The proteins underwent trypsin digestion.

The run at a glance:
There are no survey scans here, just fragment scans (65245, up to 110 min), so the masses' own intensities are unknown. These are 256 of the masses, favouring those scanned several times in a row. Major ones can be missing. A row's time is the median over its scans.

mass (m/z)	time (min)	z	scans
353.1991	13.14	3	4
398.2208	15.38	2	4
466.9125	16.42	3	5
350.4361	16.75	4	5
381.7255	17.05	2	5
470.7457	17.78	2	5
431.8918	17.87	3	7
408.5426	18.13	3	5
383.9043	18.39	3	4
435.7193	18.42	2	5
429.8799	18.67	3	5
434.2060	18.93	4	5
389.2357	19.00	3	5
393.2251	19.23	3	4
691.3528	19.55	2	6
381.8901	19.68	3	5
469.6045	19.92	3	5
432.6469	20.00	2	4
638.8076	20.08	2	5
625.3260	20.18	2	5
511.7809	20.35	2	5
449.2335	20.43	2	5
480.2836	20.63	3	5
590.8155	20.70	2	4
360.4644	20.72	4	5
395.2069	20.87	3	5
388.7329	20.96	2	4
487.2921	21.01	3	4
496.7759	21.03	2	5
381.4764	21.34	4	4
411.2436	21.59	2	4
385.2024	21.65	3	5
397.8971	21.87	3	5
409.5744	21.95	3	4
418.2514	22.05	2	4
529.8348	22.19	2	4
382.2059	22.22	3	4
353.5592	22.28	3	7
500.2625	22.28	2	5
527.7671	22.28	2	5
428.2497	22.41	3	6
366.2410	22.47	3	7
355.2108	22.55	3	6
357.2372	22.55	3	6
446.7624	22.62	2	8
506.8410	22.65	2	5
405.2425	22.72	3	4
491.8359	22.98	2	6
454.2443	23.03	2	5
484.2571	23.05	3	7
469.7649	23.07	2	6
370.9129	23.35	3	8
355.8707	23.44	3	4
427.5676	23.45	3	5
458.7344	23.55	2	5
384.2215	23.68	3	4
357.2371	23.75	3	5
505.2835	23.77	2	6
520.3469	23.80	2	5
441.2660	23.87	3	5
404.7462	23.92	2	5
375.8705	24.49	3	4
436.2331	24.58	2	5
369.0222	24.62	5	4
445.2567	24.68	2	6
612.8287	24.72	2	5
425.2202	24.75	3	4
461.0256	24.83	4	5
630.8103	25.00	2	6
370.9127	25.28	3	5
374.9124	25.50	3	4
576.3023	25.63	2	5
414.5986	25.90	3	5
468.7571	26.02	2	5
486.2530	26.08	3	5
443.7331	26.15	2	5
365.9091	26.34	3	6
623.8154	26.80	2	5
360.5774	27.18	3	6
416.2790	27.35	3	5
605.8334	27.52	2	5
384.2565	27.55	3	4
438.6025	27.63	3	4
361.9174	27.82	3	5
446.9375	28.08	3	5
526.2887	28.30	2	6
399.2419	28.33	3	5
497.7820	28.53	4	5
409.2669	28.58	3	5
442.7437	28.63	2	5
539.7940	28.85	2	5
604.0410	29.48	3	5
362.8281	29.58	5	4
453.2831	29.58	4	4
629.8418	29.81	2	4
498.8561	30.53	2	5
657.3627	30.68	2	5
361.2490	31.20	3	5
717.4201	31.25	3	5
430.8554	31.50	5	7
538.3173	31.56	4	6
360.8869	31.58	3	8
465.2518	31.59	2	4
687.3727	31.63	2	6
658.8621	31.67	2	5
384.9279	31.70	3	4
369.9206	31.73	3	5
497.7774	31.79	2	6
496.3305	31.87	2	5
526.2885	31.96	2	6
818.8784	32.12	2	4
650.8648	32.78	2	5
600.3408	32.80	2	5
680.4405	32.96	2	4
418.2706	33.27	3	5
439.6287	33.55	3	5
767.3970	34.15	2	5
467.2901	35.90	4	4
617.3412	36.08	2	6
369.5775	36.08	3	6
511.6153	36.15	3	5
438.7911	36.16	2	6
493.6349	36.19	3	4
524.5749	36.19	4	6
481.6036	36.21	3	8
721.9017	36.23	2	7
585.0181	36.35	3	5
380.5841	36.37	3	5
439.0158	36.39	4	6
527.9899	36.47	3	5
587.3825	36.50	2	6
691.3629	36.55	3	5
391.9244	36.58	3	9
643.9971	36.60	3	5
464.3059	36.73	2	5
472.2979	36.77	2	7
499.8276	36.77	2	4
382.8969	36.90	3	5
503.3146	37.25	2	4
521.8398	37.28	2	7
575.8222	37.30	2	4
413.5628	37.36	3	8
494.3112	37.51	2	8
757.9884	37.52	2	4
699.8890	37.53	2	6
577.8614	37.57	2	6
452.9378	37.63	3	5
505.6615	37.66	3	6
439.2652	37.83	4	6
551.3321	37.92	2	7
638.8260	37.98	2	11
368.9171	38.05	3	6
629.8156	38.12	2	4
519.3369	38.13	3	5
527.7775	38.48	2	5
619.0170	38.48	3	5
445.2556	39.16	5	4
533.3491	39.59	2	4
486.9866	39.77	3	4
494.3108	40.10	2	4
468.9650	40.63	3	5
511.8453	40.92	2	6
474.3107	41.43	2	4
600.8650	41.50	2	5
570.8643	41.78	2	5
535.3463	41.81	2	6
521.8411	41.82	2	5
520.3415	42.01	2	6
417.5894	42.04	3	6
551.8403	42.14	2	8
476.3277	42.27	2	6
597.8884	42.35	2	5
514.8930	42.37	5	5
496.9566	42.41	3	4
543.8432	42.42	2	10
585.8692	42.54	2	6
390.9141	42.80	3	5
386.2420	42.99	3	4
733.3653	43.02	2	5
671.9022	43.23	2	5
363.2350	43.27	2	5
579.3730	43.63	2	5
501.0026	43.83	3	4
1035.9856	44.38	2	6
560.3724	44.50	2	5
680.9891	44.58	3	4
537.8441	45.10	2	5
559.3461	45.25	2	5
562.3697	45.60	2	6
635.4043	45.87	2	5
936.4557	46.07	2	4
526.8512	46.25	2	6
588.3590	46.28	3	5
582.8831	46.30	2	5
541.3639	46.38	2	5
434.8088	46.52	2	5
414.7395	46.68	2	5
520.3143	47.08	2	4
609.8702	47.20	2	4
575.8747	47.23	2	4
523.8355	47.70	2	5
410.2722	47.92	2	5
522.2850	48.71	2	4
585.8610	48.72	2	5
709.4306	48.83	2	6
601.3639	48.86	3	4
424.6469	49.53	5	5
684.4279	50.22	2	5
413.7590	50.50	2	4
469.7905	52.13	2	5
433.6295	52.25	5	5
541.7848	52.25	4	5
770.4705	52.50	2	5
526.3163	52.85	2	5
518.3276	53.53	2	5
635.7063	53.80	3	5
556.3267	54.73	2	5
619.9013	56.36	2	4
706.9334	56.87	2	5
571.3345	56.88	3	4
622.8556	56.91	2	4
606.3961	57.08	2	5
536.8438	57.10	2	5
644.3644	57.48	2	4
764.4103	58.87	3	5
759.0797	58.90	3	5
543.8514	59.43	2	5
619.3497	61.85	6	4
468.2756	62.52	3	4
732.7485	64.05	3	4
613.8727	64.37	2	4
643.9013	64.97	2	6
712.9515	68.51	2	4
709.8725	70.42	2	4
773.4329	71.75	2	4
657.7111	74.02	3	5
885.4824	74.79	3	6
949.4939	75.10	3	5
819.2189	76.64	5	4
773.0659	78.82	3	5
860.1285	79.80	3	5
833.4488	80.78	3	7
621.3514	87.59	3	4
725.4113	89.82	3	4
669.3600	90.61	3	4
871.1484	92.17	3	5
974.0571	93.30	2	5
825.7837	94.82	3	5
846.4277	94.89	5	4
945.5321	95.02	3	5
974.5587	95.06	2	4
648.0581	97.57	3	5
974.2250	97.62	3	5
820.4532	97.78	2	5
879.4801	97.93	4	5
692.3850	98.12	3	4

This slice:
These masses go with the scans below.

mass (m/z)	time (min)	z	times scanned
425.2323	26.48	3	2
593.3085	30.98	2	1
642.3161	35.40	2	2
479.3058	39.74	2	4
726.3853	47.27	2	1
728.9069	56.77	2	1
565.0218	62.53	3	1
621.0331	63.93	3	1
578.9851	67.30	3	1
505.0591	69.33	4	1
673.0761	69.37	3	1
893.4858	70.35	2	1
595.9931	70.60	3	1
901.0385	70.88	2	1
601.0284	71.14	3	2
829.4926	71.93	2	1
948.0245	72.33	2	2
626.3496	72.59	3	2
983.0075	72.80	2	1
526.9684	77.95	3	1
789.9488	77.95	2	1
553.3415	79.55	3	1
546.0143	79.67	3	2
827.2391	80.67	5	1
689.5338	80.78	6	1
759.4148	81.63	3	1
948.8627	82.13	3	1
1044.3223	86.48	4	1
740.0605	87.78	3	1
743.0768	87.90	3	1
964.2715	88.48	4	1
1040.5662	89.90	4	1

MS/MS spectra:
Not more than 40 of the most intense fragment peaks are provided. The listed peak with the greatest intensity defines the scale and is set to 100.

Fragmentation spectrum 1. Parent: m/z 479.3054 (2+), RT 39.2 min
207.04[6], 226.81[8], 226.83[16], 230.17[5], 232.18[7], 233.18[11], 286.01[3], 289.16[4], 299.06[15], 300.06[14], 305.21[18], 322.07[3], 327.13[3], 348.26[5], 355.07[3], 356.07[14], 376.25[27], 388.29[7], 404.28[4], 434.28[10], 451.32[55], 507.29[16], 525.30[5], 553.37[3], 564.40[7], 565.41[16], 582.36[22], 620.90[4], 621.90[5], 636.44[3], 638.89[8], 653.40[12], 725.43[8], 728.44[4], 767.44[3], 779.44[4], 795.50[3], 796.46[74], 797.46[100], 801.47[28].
Assignments: no ion series assigned
Candidate: unidentified

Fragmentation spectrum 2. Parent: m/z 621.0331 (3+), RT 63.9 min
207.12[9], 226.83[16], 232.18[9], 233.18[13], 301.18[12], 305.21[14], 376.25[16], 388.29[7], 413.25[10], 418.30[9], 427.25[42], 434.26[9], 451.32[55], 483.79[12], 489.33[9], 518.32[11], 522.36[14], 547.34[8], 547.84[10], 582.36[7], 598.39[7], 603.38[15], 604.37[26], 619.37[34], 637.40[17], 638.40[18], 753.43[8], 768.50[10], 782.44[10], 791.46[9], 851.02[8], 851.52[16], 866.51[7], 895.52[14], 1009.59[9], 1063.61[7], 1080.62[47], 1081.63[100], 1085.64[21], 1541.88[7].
Assignments:
451.32 y1
522.36 y2
782.44 y4
895.52 y5
518.32 b2
619.37 b3
427.25 b5++
483.79 b6++
305.21 cleaved tag
Candidate: (+304.21)-NVTPHIIEMAK(+304.21) (firm, 99%)

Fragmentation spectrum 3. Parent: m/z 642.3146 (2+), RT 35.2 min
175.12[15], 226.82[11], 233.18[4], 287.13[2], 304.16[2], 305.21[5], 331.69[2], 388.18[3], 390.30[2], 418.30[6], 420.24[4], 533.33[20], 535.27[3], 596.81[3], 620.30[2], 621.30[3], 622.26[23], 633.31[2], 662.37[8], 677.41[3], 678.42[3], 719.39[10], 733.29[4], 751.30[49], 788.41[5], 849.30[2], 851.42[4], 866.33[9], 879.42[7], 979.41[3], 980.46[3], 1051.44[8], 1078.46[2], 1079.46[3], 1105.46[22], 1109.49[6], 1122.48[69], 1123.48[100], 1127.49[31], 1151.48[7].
Assignments:
175.12 y1
304.16 y2
622.26 y5
751.30 y6
866.33 y7
418.30 b1
533.33 b2
662.37 b3
719.39 b4
879.42 b5
980.46 b6
287.13 y2-NH3
388.18 y3-NH3
733.29 y6-H2O
849.30 y7-NH3
390.30 a1
851.42 a5
633.31 precursor-H2O++
305.21 cleaved tag
Candidate: (+304.21)-LDEGC(+57.02)TER (firm, 99%)

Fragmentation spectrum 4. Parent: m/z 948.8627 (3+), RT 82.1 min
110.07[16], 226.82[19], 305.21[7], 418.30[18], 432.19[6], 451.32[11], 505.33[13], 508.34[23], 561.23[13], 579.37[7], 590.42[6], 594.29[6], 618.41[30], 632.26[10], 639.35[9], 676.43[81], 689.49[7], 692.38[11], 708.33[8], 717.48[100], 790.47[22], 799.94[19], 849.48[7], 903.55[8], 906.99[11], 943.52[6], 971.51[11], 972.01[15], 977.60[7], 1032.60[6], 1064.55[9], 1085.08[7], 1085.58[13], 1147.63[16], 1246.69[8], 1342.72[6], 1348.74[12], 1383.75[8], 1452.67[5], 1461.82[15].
Assignments:
451.32 y1
508.34 y2
579.37 y3
676.43 y4
790.47 y5
903.55 y6
1032.60 y7
1147.63 y8
1246.69 y9
1383.75 y10
692.38 y10++
1064.55 y17++
418.30 b1
505.33 b2
618.41 b3
717.48 b4
977.60 b6
1348.74 b10
1461.82 b11
799.94 b12++
849.48 b13++
906.99 b14++
971.51 b15++
1085.08 b17++
590.42 a3
689.49 a4
432.19 int(PYGN)
561.23 int(PYGNE)
632.26 int(PYGNEA)
110.07 imm(H)
305.21 cleaved tag
972.01 b15++ 13C
1085.58 b17++ 13C
Candidate: (+304.21)-LSLVPYGNEAIHVDELNPAGK(+304.21) (firm, 99%)

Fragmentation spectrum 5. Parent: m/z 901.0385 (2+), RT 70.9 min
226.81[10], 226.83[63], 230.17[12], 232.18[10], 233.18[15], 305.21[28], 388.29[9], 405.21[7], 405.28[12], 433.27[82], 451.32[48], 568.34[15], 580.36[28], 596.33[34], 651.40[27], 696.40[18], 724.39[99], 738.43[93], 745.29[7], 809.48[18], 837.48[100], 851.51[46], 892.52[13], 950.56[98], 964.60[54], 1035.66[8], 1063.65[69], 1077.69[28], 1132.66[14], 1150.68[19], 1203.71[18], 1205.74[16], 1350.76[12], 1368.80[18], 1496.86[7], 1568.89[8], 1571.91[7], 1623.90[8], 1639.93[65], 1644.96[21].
Assignments:
451.32 y1
580.36 y2
651.40 y3
738.43 y4
851.51 y5
964.60 y6
1077.69 y7
1205.74 y8
1368.80 y9
433.27 b1
596.33 b2
724.39 b3
837.48 b4
950.56 b5
1063.65 b6
1150.68 b7
1350.76 b9
1132.66 b7-H2O
1203.71 b8-H2O
405.28 a1
568.34 a2
696.40 a3
809.48 a4
1035.66 a6
892.52 precursor-NH3++
405.21 int(YQI)
305.21 cleaved tag
Candidate: (+304.21)-QYQILISAEK(+304.21) (firm, 99%)

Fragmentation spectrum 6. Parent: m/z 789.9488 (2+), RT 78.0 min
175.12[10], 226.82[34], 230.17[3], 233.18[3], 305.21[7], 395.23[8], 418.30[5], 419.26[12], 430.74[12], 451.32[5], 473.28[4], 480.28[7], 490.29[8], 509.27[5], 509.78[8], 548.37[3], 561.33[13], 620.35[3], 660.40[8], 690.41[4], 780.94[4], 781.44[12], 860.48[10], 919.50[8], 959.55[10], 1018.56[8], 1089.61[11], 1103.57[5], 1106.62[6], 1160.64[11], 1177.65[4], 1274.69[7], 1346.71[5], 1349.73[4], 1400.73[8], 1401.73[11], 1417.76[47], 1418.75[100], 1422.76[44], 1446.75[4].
Assignments:
175.12 y1
473.28 y4
620.35 y5
919.50 y8
1018.56 y9
1089.61 y10
1160.64 y11
419.26 b1
490.29 b2
561.33 b3
660.40 b4
860.48 b6
959.55 b7
1106.62 b8
1177.65 b9
780.94 precursor-H2O++
781.44 precursor-NH3++
305.21 cleaved tag
Candidate: (+304.21)-NAAVEAVFALNR (firm, 99%)

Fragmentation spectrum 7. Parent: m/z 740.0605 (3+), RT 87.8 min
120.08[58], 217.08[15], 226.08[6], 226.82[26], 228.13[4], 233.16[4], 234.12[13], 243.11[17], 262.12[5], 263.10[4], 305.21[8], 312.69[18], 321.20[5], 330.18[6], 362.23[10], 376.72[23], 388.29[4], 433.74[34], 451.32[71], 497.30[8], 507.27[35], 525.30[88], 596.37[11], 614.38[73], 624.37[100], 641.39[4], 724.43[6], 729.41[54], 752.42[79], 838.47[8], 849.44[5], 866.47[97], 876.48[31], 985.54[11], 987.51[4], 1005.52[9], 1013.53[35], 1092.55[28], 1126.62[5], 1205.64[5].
Assignments:
451.32 y1
614.38 y2
729.41 y3
876.48 y4
1005.52 y5
1092.55 y6
1205.64 y7
362.23 b1
525.30 b2
624.37 b3
752.42 b4
866.47 b5
1013.53 b6
1126.62 b7
987.51 y5-H2O
849.44 b5-NH3
497.30 a2
596.37 a3
724.43 a4
838.47 a5
985.54 a6
217.08 int(SE)
228.13 int(VQ)
234.12 int(NF-CO)
243.11 int(QN)
262.12 int(NF)
263.10 int(FD)
120.08 imm(F)
305.21 cleaved tag
Candidate: (+304.21)-GYVQNFISEFDYK(+304.21) (firm, 99%)

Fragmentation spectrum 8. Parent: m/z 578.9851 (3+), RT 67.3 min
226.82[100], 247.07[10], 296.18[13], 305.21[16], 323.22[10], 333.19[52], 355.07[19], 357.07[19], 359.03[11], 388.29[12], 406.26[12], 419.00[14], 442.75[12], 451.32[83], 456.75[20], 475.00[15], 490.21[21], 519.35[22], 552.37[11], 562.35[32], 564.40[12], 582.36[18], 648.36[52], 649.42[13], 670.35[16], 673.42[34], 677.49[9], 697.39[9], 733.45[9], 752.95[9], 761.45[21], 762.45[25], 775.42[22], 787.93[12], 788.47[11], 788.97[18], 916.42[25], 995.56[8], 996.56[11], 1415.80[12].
Assignments:
451.32 y1
582.36 y2
697.39 y3
406.26 b1
648.36 b4
761.45 b5
733.45 a5
305.21 cleaved tag
762.45 b5 13C
Candidate: (+304.21)-TQGGIFGADMK(+304.21) at M+2 (good, 90%)

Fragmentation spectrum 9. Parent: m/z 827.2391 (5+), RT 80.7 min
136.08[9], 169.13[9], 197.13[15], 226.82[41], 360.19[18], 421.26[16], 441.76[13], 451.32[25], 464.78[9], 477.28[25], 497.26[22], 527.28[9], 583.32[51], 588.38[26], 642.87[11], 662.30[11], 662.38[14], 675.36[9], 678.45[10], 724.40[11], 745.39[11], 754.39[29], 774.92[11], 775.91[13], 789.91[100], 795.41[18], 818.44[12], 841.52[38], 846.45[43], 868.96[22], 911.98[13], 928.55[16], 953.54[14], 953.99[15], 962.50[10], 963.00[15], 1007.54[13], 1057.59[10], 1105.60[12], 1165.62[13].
Assignments:
451.32 y1
588.38 y2
841.52 y5
421.26 y5++
928.55 y6
464.78 y6++
1057.59 y7
642.87 y9++
724.40 y10++
774.92 y11++
818.44 y12++
868.96 y13++
441.76 b6++
953.54 b7
477.28 b7++
1165.62 b9
583.32 b9++
675.36 b11++
754.39 b13++
789.91 b14++
846.45 b15++
911.98 b16++
962.50 b17++
745.39 b13-H2O++
953.99 b17-NH3++
169.13 int(PV-CO)
197.13 int(PV)
360.19 int(PVY)
527.28 int(PSTGAI)
136.08 imm(Y)
963.00 b17++ 13C
Candidate: (+304.21)-AIHAGQAPDPSTGAIMTPVYLTSTYVQESPGVHK(+304.21) (firm, 99%)

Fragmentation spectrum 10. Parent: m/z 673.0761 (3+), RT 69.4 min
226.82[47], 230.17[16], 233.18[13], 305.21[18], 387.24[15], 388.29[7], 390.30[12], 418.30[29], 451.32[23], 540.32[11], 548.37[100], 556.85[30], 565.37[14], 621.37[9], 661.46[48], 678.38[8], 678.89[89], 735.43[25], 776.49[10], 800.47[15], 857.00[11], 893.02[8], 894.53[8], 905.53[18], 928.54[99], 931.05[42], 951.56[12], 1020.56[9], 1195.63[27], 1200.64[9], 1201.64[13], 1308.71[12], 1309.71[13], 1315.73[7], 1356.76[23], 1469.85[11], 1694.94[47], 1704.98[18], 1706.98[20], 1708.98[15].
Assignments:
451.32 y1
548.37 y2
661.46 y3
776.49 y4
905.53 y5
1020.56 y6
800.47 y8++
418.30 b1
565.37 b2
556.85 b4++
621.37 b5++
1356.76 b6
678.89 b6++
1469.85 b7
735.43 b7++
390.30 a1
305.21 cleaved tag
Candidate: (+304.21)-LFK(+304.21)DEDLPK(+304.21) (firm, 99%)

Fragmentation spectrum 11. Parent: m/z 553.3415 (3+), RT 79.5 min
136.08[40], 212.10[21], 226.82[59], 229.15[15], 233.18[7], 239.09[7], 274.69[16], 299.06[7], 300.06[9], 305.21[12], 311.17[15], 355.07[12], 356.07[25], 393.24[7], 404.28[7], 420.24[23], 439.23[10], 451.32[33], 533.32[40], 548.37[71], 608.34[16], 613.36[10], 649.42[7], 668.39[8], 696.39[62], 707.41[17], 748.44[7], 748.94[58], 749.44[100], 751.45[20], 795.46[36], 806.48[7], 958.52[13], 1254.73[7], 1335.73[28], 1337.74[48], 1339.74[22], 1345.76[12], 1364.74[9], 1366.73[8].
Assignments: no ion series assigned
Candidate: no reliable match

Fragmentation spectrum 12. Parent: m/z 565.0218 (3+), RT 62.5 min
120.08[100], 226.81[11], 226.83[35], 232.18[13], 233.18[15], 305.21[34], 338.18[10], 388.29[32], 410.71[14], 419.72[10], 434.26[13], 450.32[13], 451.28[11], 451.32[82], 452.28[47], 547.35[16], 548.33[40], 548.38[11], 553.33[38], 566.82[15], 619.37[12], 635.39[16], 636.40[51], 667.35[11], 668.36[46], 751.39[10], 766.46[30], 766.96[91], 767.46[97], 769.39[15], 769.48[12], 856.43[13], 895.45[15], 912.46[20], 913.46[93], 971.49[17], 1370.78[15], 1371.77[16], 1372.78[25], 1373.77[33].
Assignments:
451.32 y1
548.38 y2
434.26 b1
547.35 b2
305.21 cleaved tag
Candidate: (+304.21)-EILSLREPK(+304.21) (good, 90%)

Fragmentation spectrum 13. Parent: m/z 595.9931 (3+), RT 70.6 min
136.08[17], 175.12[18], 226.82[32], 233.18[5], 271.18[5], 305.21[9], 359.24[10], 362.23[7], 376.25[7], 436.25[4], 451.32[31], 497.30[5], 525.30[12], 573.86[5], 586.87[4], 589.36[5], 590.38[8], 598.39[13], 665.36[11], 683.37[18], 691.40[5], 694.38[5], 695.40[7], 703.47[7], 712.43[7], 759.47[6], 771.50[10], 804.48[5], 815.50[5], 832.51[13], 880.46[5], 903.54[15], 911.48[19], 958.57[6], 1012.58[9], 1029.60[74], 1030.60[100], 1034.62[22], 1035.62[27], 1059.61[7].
Assignments:
451.32 y1
598.39 y2
712.43 y3
362.23 b1
525.30 b2
683.37 b4
911.48 b6
695.40 y3-NH3
665.36 b4-H2O
497.30 a2
136.08 imm(Y)
305.21 cleaved tag
Candidate: (+304.21)-GYASLDYNFK(+304.21) (firm, 99%)
Another precursor seems to contribute: (+304.21)-ALTLEALR (2+), giving y1 175.12, y3 359.24, b3 590.38, b4 703.47, y7 815.50, b5 832.51, b6 903.54

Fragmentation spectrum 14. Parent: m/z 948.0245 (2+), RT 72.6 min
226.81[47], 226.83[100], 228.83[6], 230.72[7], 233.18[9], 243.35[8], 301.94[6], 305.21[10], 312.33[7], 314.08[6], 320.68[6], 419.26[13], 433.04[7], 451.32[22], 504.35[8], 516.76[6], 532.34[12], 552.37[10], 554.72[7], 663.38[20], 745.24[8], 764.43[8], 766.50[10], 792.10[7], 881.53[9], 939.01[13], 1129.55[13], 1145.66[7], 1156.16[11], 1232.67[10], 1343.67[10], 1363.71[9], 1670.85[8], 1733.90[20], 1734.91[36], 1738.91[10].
Assignments:
451.32 y1
552.37 y2
766.50 y4
881.53 y5
1232.67 y8
1363.71 y9
419.26 b1
532.34 b2
663.38 b3
764.43 b4
1129.55 b7
1343.67 b9
504.35 a2
939.01 precursor-H2O++
305.21 cleaved tag
Candidate: (+304.21)-NLMTSYDTLTK(+304.21) (firm, 99%)

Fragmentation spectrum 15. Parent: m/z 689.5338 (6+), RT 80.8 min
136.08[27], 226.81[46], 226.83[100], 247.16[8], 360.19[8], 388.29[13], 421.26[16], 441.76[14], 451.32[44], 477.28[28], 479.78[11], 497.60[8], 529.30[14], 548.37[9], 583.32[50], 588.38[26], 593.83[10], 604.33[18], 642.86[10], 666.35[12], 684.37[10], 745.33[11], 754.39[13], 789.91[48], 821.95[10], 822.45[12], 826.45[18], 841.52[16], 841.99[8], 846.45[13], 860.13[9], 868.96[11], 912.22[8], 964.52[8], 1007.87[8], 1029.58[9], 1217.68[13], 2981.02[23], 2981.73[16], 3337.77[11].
The same neutral mass as scan 9, in a different charge state and at about the same time. Shared peaks include scan 9's b14++, b15++, y1, y2, y5, y5++, y9++ and y13++.
Assignments:
451.32 y1
588.38 y2
841.52 y5
421.26 y5++
529.30 y7++
642.86 y9++
868.96 y13++
441.76 b6++
477.28 b7++
583.32 b9++
754.39 b13++
789.91 b14++
846.45 b15++
666.35 b11-H2O++
360.19 int(PVY)
136.08 imm(Y)
Candidate: (+304.21)-AIHAGQAPDPSTGAIMTPVYLTSTYVQESPGVHK(+304.21) (good, 90%)

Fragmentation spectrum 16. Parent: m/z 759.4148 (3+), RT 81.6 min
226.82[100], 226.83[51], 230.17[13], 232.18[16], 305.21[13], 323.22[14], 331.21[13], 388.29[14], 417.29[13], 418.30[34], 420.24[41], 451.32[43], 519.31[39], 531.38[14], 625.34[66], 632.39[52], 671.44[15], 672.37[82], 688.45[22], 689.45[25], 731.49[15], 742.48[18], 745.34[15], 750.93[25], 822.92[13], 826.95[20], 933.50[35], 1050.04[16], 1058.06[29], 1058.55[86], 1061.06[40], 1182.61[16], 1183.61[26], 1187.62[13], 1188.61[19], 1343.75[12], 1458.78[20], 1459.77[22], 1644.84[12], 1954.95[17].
Assignments:
331.21 y3
625.34 y5
1343.75 y9
672.37 y9++
1458.78 y10
1644.84 y11
822.92 y11++
420.24 b1
519.31 b2
632.39 b3
933.50 b5
305.21 cleaved tag
1459.77 y10 13C
Candidate: (+304.21)-DVIWN(+0.98)GNK(+304.21)DFFGVR (firm, 99%)

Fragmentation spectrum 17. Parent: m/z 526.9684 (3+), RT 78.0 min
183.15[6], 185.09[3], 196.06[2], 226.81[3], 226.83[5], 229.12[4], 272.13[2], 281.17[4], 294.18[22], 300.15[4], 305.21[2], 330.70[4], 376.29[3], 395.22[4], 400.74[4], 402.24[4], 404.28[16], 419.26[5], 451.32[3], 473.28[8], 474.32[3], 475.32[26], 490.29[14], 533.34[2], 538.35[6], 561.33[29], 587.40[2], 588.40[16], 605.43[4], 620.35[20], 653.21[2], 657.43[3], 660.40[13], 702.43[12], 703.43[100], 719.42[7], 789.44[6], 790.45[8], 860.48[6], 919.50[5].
Same neutral mass as scan 6, in a different charge state and at about the same time. Recurring here: scan 6's b1, b2, b3, b4, b6, y4, y5 and y8.
Assignments:
402.24 y3
473.28 y4
620.35 y5
719.42 y6
790.45 y7
919.50 y8
419.26 b1
490.29 b2
561.33 b3
660.40 b4
789.44 b5
860.48 b6
272.13 y2-NH3
533.34 a3
300.15 int(AVE)
305.21 cleaved tag
Candidate: (+304.21)-NAAVEAVFALNR (firm, 99%)

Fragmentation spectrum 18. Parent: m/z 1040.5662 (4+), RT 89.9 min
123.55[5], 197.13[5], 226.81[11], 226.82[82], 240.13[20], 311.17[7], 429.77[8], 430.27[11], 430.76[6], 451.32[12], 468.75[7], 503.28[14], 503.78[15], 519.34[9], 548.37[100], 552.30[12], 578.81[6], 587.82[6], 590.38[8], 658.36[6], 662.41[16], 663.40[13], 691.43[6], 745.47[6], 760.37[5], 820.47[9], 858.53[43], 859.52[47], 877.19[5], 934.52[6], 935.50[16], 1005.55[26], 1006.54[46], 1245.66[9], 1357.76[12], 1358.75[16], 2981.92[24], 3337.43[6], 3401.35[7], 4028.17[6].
Assignments:
451.32 y1
548.37 y2
662.41 y3
858.53 y5
429.77 y5++
519.34 b2
590.38 b3
691.43 b4
820.47 b5
935.50 b6
1006.54 b7
1245.66 b10
1358.75 b11
197.13 int(PV)
240.13 int(APA)
311.17 int(PVN)
Candidate: (+304.21)-TIATEN(+0.98)APAAIGPYVQGVDLGNMIITSGQIPVNPK(+304.21) (good, 90%)

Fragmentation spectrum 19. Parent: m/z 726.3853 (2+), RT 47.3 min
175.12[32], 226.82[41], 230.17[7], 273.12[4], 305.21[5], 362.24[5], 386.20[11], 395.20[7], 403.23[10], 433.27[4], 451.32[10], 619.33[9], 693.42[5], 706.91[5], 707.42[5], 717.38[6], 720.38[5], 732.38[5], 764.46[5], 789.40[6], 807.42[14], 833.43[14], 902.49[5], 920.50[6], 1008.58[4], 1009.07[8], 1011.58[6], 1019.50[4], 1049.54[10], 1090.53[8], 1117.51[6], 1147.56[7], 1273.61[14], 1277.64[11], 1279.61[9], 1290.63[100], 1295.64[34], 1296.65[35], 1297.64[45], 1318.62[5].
Assignments:
175.12 y1
403.23 y3
732.38 y6
833.43 y7
1019.50 y9
1090.53 y10
362.24 b1
433.27 b2
619.33 b4
720.38 b5
807.42 b6
920.50 b7
1049.54 b8
1277.64 b10
273.12 y2-NH3
386.20 y3-NH3
789.40 b6-H2O
902.49 b7-H2O
717.38 precursor-H2O++
305.21 cleaved tag
Candidate: (+304.21)-GAGETSIELDR (firm, 99%)

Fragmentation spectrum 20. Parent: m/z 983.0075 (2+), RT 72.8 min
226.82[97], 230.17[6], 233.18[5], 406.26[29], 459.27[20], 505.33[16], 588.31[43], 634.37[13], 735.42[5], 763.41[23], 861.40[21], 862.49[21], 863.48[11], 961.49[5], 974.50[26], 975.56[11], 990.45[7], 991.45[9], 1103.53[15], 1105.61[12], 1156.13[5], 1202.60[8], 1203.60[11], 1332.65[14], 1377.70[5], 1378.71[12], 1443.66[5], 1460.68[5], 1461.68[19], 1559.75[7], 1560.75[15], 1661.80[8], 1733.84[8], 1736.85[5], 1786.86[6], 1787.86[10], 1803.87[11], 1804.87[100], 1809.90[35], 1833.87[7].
Assignments:
459.27 y4
588.31 y5
861.40 y8
990.45 y9
1103.53 y10
1202.60 y11
1460.68 y13
1559.75 y14
406.26 b1
505.33 b2
634.37 b3
763.41 b4
975.56 b6
1377.70 b10
1443.66 y13-NH3
735.42 a4
1203.60 y11 13C
Candidate: (+304.21)-TVEEVLESADEQGVR (firm, 99%)

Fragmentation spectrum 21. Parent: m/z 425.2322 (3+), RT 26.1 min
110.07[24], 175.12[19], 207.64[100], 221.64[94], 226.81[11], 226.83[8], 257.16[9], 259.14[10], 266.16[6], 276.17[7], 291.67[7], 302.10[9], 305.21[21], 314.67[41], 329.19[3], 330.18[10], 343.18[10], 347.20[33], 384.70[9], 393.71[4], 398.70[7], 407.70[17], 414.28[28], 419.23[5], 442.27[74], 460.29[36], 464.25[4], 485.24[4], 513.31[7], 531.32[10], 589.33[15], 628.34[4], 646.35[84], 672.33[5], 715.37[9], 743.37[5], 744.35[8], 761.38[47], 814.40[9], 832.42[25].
Assignments:
175.12 y1
276.17 y2
347.20 y3
460.29 y4
589.33 y5
646.35 y6
761.38 y7
832.42 y8
442.27 b1
221.64 b1++
513.31 b2
257.16 b2++
628.34 b3
314.67 b3++
343.18 b4++
814.40 b5
407.70 b5++
464.25 b6++
259.14 y2-NH3
330.18 y3-NH3
743.37 y7-H2O
744.35 y7-NH3
398.70 b5-H2O++
414.28 a1
419.23 precursor-H2O+++
302.10 int(N(+0.98)GE)
110.07 imm(H)
305.21 cleaved tag
Candidate: (+304.21)-HAN(+0.98)GEIATR (firm, 99%)

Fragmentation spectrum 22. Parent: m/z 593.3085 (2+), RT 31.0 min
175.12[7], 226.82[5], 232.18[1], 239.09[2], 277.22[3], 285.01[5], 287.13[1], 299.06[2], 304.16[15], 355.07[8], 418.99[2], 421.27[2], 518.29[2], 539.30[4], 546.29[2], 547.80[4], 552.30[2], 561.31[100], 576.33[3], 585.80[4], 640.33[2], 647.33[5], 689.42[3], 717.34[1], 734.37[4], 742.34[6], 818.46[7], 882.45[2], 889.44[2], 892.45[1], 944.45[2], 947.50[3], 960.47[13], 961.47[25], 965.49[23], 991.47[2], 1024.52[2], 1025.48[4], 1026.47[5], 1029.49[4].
Assignments:
175.12 y1
304.16 y2
546.29 y4
647.33 y5
734.37 y6
640.33 b3
882.45 b5
287.13 y2-NH3
717.34 y6-NH3
576.33 b3-CH4SO
689.42 b4-CH4SO
818.46 b5-CH4SO
947.50 b6-CH4SO
561.31 precursor-CH4SO++
Candidate: (+304.21)-M(+15.99)STIEER (good, 90%)

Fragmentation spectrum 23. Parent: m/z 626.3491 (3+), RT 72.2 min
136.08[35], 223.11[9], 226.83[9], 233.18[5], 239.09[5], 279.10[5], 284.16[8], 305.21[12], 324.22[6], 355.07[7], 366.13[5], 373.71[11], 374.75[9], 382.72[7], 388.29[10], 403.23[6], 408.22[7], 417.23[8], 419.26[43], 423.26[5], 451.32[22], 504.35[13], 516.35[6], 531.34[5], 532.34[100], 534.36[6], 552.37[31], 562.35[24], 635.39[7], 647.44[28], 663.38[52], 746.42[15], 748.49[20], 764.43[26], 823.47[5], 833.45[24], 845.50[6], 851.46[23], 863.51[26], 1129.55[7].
Relative to scan 14, this peptide measures about 18.01 Da lighter. Shared peaks include scan 14's b1, b2, b3, b4, b7 and y1. Moved by the same mass: that scan's y2 to 534.36, y4 to 748.49, y5 to 863.51.
Assignments:
451.32 y1
534.36 y2
647.44 y3
324.22 y3++
748.49 y4
374.75 y4++
863.51 y5
419.26 b1
532.34 b2
663.38 b3
764.43 b4
851.46 b5
1129.55 b7
516.35 y2-H2O
845.50 y5-H2O
423.26 y5-H2O++
746.42 b4-H2O
833.45 b5-H2O
504.35 a2
635.39 a3
823.47 a5
279.10 int(YD)
366.13 int(SYD)
136.08 imm(Y)
305.21 cleaved tag
Candidate: (+304.21)-NLMTSYDTLT(-18.01)K(+304.21) (fair, 75%); else (+304.21)-NLMTSYDT(-18.01)LTK(+304.21) (speculative, 10%); else anything else (speculative, 15%)
Positional isomers that this scan does not fully resolve.

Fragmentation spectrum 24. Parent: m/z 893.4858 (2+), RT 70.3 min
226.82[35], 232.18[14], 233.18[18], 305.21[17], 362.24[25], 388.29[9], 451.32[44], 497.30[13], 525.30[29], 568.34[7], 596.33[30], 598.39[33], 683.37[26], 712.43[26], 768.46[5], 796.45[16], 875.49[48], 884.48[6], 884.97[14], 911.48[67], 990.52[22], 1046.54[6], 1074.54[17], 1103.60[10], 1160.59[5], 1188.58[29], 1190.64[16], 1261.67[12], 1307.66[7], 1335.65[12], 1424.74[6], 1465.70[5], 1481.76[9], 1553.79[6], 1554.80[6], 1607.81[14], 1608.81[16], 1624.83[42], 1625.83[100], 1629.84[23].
The same neutral mass as scan 13, in a different charge state and at about the same time. The peaks in common include scan 13's b1, b2, b4, b6, y1, y2 and y3.
Assignments:
451.32 y1
598.39 y2
712.43 y3
875.49 y4
990.52 y5
1103.60 y6
1190.64 y7
1261.67 y8
1424.74 y9
362.24 b1
525.30 b2
596.33 b3
683.37 b4
796.45 b5
911.48 b6
1074.54 b7
1188.58 b8
1335.65 b9
497.30 a2
568.34 a3
768.46 a5
1046.54 a7
1160.59 a8
1307.66 a9
884.48 precursor-H2O++
884.97 precursor-NH3++
305.21 cleaved tag
Candidate: (+304.21)-GYASLDYNFK(+304.21) (firm, 99%)

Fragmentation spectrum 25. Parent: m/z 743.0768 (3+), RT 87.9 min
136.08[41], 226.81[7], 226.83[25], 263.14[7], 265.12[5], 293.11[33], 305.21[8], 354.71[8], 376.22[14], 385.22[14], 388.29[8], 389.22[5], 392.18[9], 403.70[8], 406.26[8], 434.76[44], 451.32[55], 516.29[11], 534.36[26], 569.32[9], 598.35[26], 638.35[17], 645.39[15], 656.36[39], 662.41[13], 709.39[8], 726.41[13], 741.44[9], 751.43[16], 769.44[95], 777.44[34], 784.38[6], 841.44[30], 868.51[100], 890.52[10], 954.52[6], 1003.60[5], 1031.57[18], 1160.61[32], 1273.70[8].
Assignments:
451.32 y1
598.35 y2
726.41 y3
841.44 y4
954.52 y5
406.26 b1
569.32 b2
656.36 b3
769.44 b4
868.51 b5
1031.57 b6
1160.61 b7
1273.70 b8
534.36 y2-CH4SO
662.41 y3-CH4SO
709.39 y3-NH3
777.44 y4-CH4SO
890.52 y5-CH4SO
638.35 b3-H2O
751.43 b4-H2O
263.14 int(VY)
265.12 int(YE-CO)
293.11 int(YE)
392.18 int(VYE)
136.08 imm(Y)
305.21 cleaved tag
Candidate: (+304.21)-TYSIVYELIDQM(+15.99)K(+304.21) (firm, 99%)

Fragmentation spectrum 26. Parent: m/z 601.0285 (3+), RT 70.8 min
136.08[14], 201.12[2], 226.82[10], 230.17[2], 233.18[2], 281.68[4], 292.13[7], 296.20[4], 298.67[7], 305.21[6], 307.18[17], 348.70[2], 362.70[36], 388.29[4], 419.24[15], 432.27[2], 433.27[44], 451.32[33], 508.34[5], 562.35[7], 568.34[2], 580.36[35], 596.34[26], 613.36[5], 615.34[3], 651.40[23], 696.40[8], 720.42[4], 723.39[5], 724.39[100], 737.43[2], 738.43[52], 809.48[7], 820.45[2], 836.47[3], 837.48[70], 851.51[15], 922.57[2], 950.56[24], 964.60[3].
The same neutral mass as scan 5, at another charge and at about the same time. Shared peaks include scan 5's b4, b5, y1, y2, y3, y4, y5 and y6.
Assignments:
451.32 y1
580.36 y2
651.40 y3
738.43 y4
851.51 y5
964.60 y6
433.27 b1
596.34 b2
724.39 b3
837.48 b4
950.56 b5
562.35 y2-H2O
281.68 y2-H2O++
720.42 y4-H2O
820.45 b4-NH3
568.34 a2
696.40 a3
809.48 a4
922.57 a5
201.12 int(IS)
292.13 int(YQ)
136.08 imm(Y)
305.21 cleaved tag
Candidate: (+304.21)-QYQILISAEK(+304.21) (firm, 99%)

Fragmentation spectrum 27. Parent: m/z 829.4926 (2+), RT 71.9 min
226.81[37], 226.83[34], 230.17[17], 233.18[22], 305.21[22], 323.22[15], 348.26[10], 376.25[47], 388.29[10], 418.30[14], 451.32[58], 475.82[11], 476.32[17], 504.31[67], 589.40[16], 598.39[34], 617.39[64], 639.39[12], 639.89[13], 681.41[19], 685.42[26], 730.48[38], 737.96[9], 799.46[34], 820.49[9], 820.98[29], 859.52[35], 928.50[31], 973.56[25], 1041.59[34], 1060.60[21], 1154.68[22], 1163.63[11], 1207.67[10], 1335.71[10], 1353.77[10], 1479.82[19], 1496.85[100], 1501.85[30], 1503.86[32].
Assignments:
451.32 y1
598.39 y2
685.42 y3
799.46 y4
928.50 y5
1041.59 y6
1154.68 y7
376.25 b1
504.31 b2
617.39 b3
730.48 b4
859.52 b5
973.56 b6
1060.60 b7
1207.67 b8
348.26 a1
476.32 a2
589.40 a3
820.49 precursor-H2O++
820.98 precursor-NH3++
305.21 cleaved tag
Candidate: (+304.21)-AQLLENSFK(+304.21) (firm, 99%)

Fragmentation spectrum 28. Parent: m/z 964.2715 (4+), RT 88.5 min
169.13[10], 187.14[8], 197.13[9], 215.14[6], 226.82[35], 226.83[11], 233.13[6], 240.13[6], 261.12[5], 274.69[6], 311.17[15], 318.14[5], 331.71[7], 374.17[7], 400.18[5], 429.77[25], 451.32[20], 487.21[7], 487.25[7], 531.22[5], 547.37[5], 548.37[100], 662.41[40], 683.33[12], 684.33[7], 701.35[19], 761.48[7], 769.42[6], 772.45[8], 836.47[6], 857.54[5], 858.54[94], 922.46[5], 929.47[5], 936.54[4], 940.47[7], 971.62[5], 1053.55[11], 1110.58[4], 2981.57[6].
Relative to scan 18, this peptide measures about 305.18 Da lighter. The peaks in common include that scan's y1, y2, y3, y5 and y5++. Shifted by that mass: that scan's b7 to 701.35, b10 to 940.47, b11 to 1053.55.
Assignments:
451.32 y1
548.37 y2
274.69 y2++
662.41 y3
331.71 y3++
761.48 y4
858.54 y5
429.77 y5++
971.62 y6
215.14 b2
701.35 b7
940.47 b10
1053.55 b11
1110.58 b12
197.13 b2-H2O
683.33 b7-H2O
922.46 b10-H2O
187.14 a2
233.13 int(PY-CO)
240.13 int(APA)
261.12 int(PY)
311.17 int(PVN)
318.14 int(GPY)
374.17 int(TSGQ)
400.18 int(QGVD)
Candidate: TIATENAPAAIGPYVQGVDLGNMIITSGQIPVNPK(+304.21) (good, 90%)

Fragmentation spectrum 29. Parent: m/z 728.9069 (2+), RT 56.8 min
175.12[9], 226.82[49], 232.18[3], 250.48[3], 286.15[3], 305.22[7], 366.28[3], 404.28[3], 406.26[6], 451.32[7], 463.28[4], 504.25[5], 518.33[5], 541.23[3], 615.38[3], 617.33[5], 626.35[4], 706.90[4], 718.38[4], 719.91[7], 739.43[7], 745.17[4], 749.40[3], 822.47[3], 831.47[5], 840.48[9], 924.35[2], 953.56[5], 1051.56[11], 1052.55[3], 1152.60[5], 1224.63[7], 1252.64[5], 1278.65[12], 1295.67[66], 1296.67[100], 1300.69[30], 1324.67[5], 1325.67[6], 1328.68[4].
Assignments:
175.12 y1
504.25 y5
617.33 y6
718.38 y7
831.47 y8
1051.56 y10
406.26 b1
463.28 b2
626.35 b3
739.43 b4
840.48 b5
953.56 b6
286.15 y2-NH3
822.47 b5-H2O
719.91 precursor-H2O++
305.22 cleaved tag
Candidate: (+304.21)-TGYLTLGGSQR (firm, 99%)

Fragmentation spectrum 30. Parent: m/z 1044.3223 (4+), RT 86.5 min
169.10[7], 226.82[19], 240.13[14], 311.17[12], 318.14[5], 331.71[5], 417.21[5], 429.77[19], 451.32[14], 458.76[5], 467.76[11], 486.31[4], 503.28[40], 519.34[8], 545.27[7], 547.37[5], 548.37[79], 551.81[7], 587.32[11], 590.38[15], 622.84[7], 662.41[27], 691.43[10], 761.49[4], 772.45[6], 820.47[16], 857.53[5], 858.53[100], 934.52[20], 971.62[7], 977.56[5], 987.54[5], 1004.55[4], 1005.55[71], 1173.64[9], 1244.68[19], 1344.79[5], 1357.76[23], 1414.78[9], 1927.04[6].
Compared with scan 28, the neutral mass is about 320.20 Da heavier. Shared peaks include scan 28's y1, y2, y3, y3++, y4, y5, y5++ and y6.
Assignments:
451.32 y1
548.37 y2
662.41 y3
331.71 y3++
761.49 y4
858.53 y5
429.77 y5++
971.62 y6
486.31 y6++
1344.79 y10
519.34 b2
590.38 b3
691.43 b4
820.47 b5
934.52 b6
1005.55 b7
1173.64 b9
1244.68 b10
1357.76 b11
1414.78 b12
987.54 b7-H2O
977.56 a7
169.10 int(AP)
240.13 int(APA)
311.17 int(PVN)
318.14 int(GPY)
417.21 int(GPYV)
545.27 int(PYVQG)
Candidate: (+304.21)-TIATENAPAAIGPYVQGVDLGNM(+15.99)IITSGQIPVNPK(+304.21) (firm, 99%)

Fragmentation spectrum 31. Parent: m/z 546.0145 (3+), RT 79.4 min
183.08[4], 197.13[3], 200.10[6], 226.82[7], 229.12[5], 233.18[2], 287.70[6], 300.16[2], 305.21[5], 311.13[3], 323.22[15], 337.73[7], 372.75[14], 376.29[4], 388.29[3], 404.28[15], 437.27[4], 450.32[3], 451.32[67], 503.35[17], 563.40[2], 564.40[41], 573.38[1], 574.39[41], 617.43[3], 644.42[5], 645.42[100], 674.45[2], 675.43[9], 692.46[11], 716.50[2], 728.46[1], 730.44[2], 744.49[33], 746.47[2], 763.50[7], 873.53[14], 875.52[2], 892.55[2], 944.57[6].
Assignments:
451.32 y1
564.40 y2
692.46 y3
763.50 y4
892.55 y5
404.28 b1
503.35 b2
574.39 b3
645.42 b4
744.49 b5
873.53 b6
944.57 b7
674.45 y3-H2O
675.43 y3-NH3
746.47 y4-NH3
875.52 y5-NH3
376.29 a1
617.43 a4
716.50 a5
200.10 int(AQ)
229.12 int(VE)
300.16 int(AVE)
305.21 cleaved tag
Candidate: (+304.21)-VVAAVEAQLK(+304.21) (firm, 99%)

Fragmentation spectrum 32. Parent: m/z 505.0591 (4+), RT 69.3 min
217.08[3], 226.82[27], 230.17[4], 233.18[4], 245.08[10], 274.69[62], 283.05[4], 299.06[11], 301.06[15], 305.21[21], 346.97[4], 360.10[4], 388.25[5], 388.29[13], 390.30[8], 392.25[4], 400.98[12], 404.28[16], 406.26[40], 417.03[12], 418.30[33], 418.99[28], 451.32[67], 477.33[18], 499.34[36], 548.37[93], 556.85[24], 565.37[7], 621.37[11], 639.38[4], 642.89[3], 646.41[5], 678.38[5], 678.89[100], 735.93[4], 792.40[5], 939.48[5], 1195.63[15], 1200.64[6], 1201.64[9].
Same neutral mass as scan 10, at another charge and at about the same time. The peaks in common include that scan's b1, b2, b4++, b5++, b6++, y1 and y2.
Assignments:
451.32 y1
548.37 y2
274.69 y2++
418.30 b1
565.37 b2
499.34 b3++
556.85 b4++
621.37 b5++
678.89 b6++
390.30 a1
217.08 int(DE-CO)
245.08 int(DE)
360.10 int(DED)
792.40 int(K(+304.21)DED)
305.21 cleaved tag
Candidate: (+304.21)-LFK(+304.21)DEDLPK(+304.21) (firm, 99%)

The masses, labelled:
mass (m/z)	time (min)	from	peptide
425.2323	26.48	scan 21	(+304.21)-HAN(+0.98)GEIATR
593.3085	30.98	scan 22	(+304.21)-M(+15.99)STIEER
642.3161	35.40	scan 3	(+304.21)-LDEGC(+57.02)TER
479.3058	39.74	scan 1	no label
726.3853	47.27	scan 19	(+304.21)-GAGETSIELDR
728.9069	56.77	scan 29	(+304.21)-TGYLTLGGSQR
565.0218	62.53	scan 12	(+304.21)-EILSLREPK(+304.21)
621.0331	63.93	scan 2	(+304.21)-NVTPHIIEMAK(+304.21)
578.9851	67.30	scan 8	(+304.21)-TQGGIFGADMK(+304.21) at M+2
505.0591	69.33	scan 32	(+304.21)-LFK(+304.21)DEDLPK(+304.21)
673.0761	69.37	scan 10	(+304.21)-LFK(+304.21)DEDLPK(+304.21)
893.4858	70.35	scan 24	(+304.21)-GYASLDYNFK(+304.21)
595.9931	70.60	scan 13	(+304.21)-GYASLDYNFK(+304.21)
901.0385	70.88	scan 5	(+304.21)-QYQILISAEK(+304.21)
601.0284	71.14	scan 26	(+304.21)-QYQILISAEK(+304.21)
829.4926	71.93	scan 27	(+304.21)-AQLLENSFK(+304.21)
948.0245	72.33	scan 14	(+304.21)-NLMTSYDTLTK(+304.21)
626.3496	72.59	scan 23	(+304.21)-NLMTSYDTLT(-18.01)K(+304.21) (site uncertain)
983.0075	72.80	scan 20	(+304.21)-TVEEVLESADEQGVR
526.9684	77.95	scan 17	(+304.21)-NAAVEAVFALNR
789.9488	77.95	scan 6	(+304.21)-NAAVEAVFALNR
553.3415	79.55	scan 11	no label
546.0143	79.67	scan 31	(+304.21)-VVAAVEAQLK(+304.21)
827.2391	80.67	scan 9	(+304.21)-AIHAGQAPDPSTGAIMTPVYLTSTYVQESPGVHK(+304.21)
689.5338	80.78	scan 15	(+304.21)-AIHAGQAPDPSTGAIMTPVYLTSTYVQESPGVHK(+304.21)
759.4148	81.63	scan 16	(+304.21)-DVIWN(+0.98)GNK(+304.21)DFFGVR
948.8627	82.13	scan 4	(+304.21)-LSLVPYGNEAIHVDELNPAGK(+304.21)
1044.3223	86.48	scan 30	(+304.21)-TIATENAPAAIGPYVQGVDLGNM(+15.99)IITSGQIPVNPK(+304.21)
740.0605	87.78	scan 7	(+304.21)-GYVQNFISEFDYK(+304.21)
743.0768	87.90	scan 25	(+304.21)-TYSIVYELIDQM(+15.99)K(+304.21)
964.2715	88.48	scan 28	TIATENAPAAIGPYVQGVDLGNMIITSGQIPVNPK(+304.21)
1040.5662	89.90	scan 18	(+304.21)-TIATEN(+0.98)APAAIGPYVQGVDLGNMIITSGQIPVNPK(+304.21)